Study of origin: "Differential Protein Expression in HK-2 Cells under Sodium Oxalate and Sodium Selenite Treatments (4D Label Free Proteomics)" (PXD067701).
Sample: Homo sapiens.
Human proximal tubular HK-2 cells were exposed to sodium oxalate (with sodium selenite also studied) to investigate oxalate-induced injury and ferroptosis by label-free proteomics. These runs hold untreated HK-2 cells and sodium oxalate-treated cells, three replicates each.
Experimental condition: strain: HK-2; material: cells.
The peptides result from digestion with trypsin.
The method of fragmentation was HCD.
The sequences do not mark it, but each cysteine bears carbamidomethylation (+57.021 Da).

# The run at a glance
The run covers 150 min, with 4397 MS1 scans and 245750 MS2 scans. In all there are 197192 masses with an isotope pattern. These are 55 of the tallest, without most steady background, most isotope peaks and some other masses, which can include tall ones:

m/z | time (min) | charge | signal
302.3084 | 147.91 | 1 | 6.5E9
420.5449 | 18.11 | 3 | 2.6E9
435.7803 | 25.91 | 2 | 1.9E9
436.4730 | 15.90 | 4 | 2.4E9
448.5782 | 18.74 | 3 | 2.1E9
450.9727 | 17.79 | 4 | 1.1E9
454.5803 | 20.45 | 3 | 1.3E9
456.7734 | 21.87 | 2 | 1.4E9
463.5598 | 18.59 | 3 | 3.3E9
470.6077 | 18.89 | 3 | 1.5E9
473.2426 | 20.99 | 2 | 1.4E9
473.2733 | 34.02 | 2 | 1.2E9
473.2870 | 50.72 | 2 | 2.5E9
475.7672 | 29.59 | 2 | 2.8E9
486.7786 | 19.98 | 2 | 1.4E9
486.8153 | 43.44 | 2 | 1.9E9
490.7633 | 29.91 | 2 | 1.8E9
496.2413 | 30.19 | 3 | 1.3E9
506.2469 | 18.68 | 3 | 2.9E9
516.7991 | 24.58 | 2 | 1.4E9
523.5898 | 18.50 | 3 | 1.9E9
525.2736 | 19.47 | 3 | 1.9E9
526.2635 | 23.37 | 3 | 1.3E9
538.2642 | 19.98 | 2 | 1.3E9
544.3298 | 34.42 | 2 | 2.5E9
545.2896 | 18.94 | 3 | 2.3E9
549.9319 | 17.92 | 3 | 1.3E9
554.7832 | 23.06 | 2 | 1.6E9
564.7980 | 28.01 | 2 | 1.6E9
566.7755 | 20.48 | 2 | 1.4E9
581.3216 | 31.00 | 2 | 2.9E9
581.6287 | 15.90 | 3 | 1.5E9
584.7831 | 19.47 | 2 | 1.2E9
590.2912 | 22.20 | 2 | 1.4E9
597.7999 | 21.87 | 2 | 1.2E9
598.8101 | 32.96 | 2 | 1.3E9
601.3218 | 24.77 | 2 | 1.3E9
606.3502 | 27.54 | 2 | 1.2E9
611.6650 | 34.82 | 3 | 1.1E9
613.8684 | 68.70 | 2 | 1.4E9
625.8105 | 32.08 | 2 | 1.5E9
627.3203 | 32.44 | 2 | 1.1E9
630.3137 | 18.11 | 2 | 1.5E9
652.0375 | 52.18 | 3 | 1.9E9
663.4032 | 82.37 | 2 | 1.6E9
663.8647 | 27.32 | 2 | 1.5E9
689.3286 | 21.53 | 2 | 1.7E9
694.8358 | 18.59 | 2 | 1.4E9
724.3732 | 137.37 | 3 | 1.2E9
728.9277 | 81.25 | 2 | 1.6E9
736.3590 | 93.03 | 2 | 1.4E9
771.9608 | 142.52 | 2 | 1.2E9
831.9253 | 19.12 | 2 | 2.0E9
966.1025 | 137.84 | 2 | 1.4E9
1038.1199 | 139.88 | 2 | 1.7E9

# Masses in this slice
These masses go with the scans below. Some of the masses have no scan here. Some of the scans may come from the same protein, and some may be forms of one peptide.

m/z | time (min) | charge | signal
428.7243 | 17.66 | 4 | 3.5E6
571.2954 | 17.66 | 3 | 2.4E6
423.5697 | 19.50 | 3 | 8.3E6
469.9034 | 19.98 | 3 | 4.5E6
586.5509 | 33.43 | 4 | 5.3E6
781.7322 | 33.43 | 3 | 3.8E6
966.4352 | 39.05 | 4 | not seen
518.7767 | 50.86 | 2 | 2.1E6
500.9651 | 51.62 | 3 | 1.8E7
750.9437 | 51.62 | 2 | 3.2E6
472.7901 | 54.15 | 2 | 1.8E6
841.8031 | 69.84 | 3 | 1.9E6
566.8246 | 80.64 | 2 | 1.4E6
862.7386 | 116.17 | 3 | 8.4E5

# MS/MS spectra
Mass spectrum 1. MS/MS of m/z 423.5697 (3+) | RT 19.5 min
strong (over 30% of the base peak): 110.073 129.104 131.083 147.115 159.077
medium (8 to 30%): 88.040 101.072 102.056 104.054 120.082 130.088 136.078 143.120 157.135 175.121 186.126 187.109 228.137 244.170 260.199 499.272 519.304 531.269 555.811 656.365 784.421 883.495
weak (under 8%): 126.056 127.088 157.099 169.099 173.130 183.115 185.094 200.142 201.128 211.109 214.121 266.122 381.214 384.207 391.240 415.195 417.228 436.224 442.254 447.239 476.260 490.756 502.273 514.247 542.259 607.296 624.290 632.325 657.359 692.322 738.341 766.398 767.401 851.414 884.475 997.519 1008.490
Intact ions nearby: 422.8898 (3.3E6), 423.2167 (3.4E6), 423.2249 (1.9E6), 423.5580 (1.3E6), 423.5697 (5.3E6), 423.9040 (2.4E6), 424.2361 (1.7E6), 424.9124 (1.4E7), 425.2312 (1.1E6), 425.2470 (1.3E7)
Peak assignments:
m/z 147.12: y1
m/z 260.20: y2
m/z 391.24: y3
m/z 519.30: y4
m/z 656.37: y5
m/z 784.42: y6
m/z 883.50: y7
m/z 442.25: y7++
m/z 997.52: y8
m/z 499.27: y8++
m/z 555.81: y9++
m/z 159.08: b2
m/z 129.10: y1-H2O
m/z 130.09: y1-NH3
m/z 502.27: y4-NH3
m/z 767.40: y6-NH3
m/z 384.21: y6-NH3++
m/z 490.76: y8-NH3++
m/z 131.08: a2
m/z 244.17: a3
m/z 186.13: int(NV-CO)
m/z 200.14: int(LN-CO)
m/z 214.12: int(NV)
m/z 228.14: int(LN)
m/z 101.07: imm. Q
m/z 104.05: imm. M
m/z 110.07: imm. H
Putative peptide: SALNVQHQMLK
Est. probability: 99%

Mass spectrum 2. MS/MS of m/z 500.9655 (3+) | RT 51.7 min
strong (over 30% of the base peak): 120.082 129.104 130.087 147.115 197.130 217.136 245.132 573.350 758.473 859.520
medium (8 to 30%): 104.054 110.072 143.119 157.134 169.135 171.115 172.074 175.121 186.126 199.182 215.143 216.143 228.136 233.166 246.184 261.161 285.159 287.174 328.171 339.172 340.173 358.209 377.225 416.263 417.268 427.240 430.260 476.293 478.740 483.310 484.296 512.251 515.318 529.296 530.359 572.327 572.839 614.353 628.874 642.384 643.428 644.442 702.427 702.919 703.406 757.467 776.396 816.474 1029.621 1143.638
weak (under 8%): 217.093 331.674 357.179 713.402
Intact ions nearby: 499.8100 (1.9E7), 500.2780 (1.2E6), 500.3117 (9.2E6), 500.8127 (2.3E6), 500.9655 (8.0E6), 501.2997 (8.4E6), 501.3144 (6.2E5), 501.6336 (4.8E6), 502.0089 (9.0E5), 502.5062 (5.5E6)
Peak assignments:
m/z 147.12: y1
m/z 246.18: y2
m/z 377.23: y3
m/z 476.29: y4
m/z 573.35: y5
m/z 287.17: y5++
m/z 758.47: y7
m/z 859.52: y8
m/z 430.26: y8++
m/z 1029.62: y10
m/z 515.32: y10++
m/z 1143.64: y11
m/z 572.33: y11++
m/z 628.87: y12++
m/z 702.43: y13++
m/z 245.13: b2
m/z 358.21: b3
m/z 129.10: y1-H2O
m/z 130.09: y1-NH3
m/z 512.25: b5-NH3
m/z 217.14: a2
m/z 143.12: int(GL-CO)
m/z 169.14: int(PV-CO)
m/z 171.12: int(GL)
m/z 172.07: int(NG)
m/z 186.13: int(GK)
m/z 197.13: int(PV)
m/z 228.14: int(LN)
m/z 233.17: int(FL-CO)
m/z 261.16: int(FL)
m/z 285.16: int(LNG)
m/z 328.17: int(PVM)
m/z 427.24: int(PVMV)
m/z 104.05: imm. M
m/z 120.08: imm. F
Putative peptide: PFLNGLTGKPVMVK
Est. probability: 99%

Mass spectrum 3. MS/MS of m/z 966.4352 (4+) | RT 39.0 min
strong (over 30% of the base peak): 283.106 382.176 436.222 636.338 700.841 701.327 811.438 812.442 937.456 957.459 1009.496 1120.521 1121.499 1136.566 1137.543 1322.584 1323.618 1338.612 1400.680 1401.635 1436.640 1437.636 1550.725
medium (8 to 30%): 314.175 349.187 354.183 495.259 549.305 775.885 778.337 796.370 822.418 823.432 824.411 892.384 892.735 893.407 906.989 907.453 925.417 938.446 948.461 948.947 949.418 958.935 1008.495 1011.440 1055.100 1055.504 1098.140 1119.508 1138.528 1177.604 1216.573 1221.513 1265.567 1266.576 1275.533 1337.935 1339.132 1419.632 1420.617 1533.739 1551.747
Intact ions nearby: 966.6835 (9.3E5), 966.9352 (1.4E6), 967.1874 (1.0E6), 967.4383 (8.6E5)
Peak assignments:
m/z 1119.51: y8
m/z 1216.57: y9
m/z 892.38: y22+++
m/z 925.42: y23+++
m/z 314.18: b3
m/z 1011.44: y16-H2O++
Putative peptide: ALEEEEMEQVGQAEHLEEEHDPSPEEQDREWK
Est. probability: 60%

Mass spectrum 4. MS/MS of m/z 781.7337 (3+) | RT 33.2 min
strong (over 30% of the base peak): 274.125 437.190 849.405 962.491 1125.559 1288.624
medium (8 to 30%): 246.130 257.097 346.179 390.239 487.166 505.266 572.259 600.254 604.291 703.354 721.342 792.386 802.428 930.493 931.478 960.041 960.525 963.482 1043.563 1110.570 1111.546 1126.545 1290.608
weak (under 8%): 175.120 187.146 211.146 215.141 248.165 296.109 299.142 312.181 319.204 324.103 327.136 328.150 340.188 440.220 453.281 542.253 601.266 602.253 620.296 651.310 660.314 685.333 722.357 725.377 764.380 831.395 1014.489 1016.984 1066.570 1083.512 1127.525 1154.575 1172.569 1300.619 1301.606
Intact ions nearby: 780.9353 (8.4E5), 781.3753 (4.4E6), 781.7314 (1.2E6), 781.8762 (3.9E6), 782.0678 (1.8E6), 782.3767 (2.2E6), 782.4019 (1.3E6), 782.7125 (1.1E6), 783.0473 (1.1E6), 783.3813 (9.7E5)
Peak assignments:
m/z 175.12: y1
m/z 312.18: y2
m/z 604.29: y4
m/z 703.35: y5
m/z 802.43: y6
m/z 930.49: y7
m/z 1043.56: y8
m/z 962.49: y16++
m/z 1014.49: b8
m/z 1300.62: b11
m/z 685.33: y5-H2O
m/z 1154.58: y9-NH3
m/z 274.13: b2-H2O
m/z 1083.51: b9-H2O
m/z 542.25: b9-H2O++
Putative peptide: YQQHQESLSAQLQVVYEHR
Est. probability: 90%
Looks chimeric with: LCYYIGATDDAATK/2 at m/z 781.37, with y4 390.24, b3 437.19, y5 505.27, b4 600.25, y6 620.30, y7 721.34, y9 849.41, y12 1288.62

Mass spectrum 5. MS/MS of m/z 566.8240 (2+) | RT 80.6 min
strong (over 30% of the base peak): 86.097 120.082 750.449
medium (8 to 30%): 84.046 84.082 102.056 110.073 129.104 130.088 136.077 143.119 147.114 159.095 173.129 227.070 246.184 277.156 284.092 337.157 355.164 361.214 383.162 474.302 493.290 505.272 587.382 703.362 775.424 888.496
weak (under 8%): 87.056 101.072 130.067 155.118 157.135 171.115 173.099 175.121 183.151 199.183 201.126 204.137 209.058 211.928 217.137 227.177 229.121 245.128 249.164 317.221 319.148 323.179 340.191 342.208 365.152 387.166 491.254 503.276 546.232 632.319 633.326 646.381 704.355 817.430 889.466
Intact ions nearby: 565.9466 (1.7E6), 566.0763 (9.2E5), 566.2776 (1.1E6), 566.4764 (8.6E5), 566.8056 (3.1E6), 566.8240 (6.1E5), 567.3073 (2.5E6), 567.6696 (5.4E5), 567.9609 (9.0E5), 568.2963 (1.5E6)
Peak assignments:
m/z 147.11: y1
m/z 204.14: y2
m/z 317.22: y3
m/z 646.38: y6
m/z 775.42: y7
m/z 888.50: y8
m/z 493.29: y9++
m/z 245.13: b2
m/z 129.10: y1-H2O
m/z 130.09: y1-NH3
m/z 217.14: a2
m/z 340.19: int(PLE)
m/z 84.05: imm. E-H2O
m/z 84.08: imm. K-NH3
m/z 86.10: imm. L/I
m/z 102.06: imm. E
m/z 120.08: imm. F
Putative peptide: FPLEDTLLGK
Est. probability: 90%

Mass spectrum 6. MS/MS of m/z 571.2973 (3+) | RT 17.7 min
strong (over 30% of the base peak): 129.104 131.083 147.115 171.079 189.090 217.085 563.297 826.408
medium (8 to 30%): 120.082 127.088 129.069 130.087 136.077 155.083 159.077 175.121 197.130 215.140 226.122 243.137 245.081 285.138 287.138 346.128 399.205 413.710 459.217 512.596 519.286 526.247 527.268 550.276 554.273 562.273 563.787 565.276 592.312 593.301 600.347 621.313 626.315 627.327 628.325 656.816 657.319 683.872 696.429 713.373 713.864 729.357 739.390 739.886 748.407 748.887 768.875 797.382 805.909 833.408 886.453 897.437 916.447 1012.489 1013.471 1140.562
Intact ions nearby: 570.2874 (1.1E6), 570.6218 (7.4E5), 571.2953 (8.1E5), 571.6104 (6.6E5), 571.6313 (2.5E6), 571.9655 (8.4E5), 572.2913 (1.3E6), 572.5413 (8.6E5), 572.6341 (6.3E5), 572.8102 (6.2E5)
Peak assignments:
m/z 147.12: y1
m/z 399.21: y3
m/z 527.27: y4
m/z 729.36: y6
m/z 826.41: y7
m/z 413.71: y7++
m/z 897.44: y8
m/z 1012.49: y9
m/z 1140.56: y10
m/z 627.33: y11++
m/z 683.87: y12++
m/z 748.41: y13++
m/z 805.91: y14++
m/z 217.09: b2
m/z 346.13: b3
m/z 459.22: b4
m/z 886.45: b8
m/z 593.30: b11++
m/z 129.10: y1-H2O
m/z 130.09: y1-NH3
m/z 562.27: y10-NH3++
m/z 739.39: y13-H2O++
m/z 739.89: y13-NH3++
m/z 797.38: y14-NH3++
m/z 554.27: b5-H2O
m/z 189.09: a2
m/z 565.28: parent-H2O+++
Putative peptide: TDELIKDAPTTQHDK
Est. probability: 99%

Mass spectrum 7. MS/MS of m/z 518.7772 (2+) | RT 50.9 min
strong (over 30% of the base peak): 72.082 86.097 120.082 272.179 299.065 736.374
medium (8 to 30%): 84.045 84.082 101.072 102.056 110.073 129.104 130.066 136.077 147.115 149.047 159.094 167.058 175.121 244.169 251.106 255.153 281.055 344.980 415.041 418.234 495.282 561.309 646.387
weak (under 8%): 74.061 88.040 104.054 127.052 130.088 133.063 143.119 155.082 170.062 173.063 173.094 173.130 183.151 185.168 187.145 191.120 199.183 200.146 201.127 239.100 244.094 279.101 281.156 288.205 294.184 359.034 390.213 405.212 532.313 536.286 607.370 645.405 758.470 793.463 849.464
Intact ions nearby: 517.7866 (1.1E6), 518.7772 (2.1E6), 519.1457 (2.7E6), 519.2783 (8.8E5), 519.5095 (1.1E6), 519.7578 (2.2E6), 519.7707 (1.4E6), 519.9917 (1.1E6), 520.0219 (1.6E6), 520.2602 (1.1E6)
Peak assignments:
m/z 147.12: y1
m/z 646.39: y6
m/z 244.09: b3
m/z 129.10: y1-H2O
m/z 130.09: y1-NH3
m/z 84.08: imm. K-NH3
m/z 86.10: imm. L/I
m/z 88.04: imm. D
m/z 120.08: imm. F
Putative peptide: GDAFADLSLK
Est. probability: 40%

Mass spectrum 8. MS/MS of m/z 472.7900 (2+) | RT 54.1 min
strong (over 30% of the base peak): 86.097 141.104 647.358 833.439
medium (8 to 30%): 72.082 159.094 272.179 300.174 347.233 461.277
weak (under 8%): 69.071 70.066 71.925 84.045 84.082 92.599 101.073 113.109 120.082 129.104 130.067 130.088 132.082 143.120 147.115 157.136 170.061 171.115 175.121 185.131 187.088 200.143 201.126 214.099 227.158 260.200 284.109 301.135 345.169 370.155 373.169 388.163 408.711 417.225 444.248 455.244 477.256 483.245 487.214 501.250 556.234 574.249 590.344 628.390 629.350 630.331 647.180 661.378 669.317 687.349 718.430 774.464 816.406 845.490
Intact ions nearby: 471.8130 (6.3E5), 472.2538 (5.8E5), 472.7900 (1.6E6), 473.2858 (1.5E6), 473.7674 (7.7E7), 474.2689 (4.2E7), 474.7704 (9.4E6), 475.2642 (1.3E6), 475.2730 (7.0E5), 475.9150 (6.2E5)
Peak assignments:
m/z 147.12: y1
m/z 477.26: y4
m/z 590.34: y5
m/z 661.38: y6
m/z 774.46: y7
m/z 171.12: b2
m/z 129.10: y1-H2O
m/z 130.09: y1-NH3
m/z 143.12: a2
m/z 72.08: imm. V
m/z 84.08: imm. K-NH3
m/z 86.10: imm. L/I
Putative peptide: VALALCLGK
Est. probability: 90%

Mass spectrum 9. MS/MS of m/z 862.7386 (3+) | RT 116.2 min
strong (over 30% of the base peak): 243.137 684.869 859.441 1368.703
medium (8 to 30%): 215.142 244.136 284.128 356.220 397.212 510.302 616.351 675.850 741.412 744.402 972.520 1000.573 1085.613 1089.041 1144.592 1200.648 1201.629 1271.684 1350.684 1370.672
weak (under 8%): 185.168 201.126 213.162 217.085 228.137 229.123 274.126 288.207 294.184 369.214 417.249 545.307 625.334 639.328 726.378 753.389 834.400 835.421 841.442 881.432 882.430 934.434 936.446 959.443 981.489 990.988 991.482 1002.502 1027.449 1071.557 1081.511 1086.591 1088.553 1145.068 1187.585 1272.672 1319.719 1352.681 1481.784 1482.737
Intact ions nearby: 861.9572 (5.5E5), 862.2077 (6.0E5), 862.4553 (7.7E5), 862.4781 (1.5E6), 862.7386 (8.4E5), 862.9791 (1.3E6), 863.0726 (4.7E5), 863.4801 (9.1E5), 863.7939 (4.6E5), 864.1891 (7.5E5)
Peak assignments:
m/z 294.18: y2
m/z 1027.45: y8
m/z 1350.68: y11
m/z 675.85: y11++
m/z 834.40: y14++
m/z 934.43: y16++
m/z 990.99: y17++
m/z 217.09: b2
m/z 882.43: y15-NH3++
m/z 991.48: y17++ 13C
Putative peptide: SEDCILSLDSDPLLEMKDDDFK as its M+1 isotope
Est. probability: 80%

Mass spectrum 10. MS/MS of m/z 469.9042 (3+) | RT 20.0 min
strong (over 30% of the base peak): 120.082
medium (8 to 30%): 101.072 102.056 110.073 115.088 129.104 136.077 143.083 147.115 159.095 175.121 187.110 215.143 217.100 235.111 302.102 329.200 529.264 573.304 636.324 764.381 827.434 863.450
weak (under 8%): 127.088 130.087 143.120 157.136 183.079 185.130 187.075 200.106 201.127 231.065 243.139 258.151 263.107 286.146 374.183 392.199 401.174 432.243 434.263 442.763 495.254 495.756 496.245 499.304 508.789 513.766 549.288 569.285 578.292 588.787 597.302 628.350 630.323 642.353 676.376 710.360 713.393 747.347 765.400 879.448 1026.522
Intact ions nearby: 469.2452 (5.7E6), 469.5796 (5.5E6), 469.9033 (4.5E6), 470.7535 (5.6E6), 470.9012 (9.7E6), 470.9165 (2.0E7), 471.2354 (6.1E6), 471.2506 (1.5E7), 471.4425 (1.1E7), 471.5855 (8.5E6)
Peak assignments:
m/z 175.12: y1
m/z 329.20: y3
m/z 499.30: y5
m/z 628.35: y6
m/z 765.40: y7
m/z 879.45: y8
m/z 597.30: y10++
m/z 495.25: y9-H2O++
m/z 495.76: y9-NH3++
m/z 588.79: y10-NH3++
m/z 187.11: a2
m/z 101.07: imm. Q
m/z 102.06: imm. E
m/z 110.07: imm. H
m/z 159.10: imm. W
Putative peptide: DVWQNHEAVPGR
Est. probability: 95%

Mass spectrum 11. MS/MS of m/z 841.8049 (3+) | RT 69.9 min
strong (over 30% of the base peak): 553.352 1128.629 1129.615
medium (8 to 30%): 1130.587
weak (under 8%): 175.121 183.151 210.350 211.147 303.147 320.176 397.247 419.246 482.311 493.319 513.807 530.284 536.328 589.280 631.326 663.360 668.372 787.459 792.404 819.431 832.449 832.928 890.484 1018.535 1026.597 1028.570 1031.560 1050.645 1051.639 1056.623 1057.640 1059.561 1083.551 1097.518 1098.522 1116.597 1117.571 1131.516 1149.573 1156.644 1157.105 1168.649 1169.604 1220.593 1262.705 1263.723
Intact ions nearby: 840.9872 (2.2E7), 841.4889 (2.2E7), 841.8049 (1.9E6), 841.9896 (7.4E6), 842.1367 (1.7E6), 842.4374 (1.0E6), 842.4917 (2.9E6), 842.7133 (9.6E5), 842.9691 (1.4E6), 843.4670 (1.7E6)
Peak assignments:
m/z 175.12: y1
m/z 482.31: y4
m/z 787.46: y7
m/z 1026.60: y10
m/z 513.81: y10++
m/z 1156.64: y23++
m/z 211.15: b2
m/z 1083.55: b11
m/z 183.15: a2
Putative peptide: LPPVGSTASLCVSQVPAAPAHPPLR as its M+1 isotope
Est. probability: 75%

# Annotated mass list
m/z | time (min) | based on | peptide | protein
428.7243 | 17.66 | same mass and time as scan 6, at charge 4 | TDELIKDAPTTQHDK | WAPL
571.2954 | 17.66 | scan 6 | TDELIKDAPTTQHDK | WAPL
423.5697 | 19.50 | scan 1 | SALNVQHQMLK | GOLIM4
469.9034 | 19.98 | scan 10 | DVWQNHEAVPGR | GOLIM4
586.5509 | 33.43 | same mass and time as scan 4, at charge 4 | YQQHQESLSAQLQVVYEHR | GOLIM4
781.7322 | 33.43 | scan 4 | YQQHQESLSAQLQVVYEHR | GOLIM4
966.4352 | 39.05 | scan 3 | ALEEEEMEQVGQAEHLEEEHDPSPEEQDREWK (uncertain) | GOLIM4, if the peptide is right
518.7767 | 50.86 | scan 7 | GDAFADLSLK (only a guess) | ARFIP1, if the peptide is right
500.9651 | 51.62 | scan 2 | PFLNGLTGKPVMVK | SNRPF
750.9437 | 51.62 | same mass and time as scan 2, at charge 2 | PFLNGLTGKPVMVK | SNRPF
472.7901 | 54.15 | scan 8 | VALALCLGK | ABCE1
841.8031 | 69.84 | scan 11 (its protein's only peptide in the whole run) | LPPVGSTASLCVSQVPAAPAHPPLR as its M+1 isotope (uncertain) | PLEKHG4, if the peptide is right (rests on one peptide)
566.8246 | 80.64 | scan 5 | FPLEDTLLGK | WAPL
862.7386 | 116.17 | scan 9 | SEDCILSLDSDPLLEMKDDDFK as its M+1 isotope (uncertain) | WAPL, if the peptide is right

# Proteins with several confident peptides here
- Scans 1, 4 and 10: 3 peptides of Golgi integral membrane protein 4 (GOLIM4, O00461). These scans cover residues 50-68, 112-122 and 287-298 of its 696 residues. Scan 3 may belong here too.
- Scans 5 and 6: 2 peptides of Wings apart-like protein homolog (WAPL, Q7Z5K2). These scans cover residues 134-143 and 1054-1068 of its 1190 residues. Scan 9 may belong here too.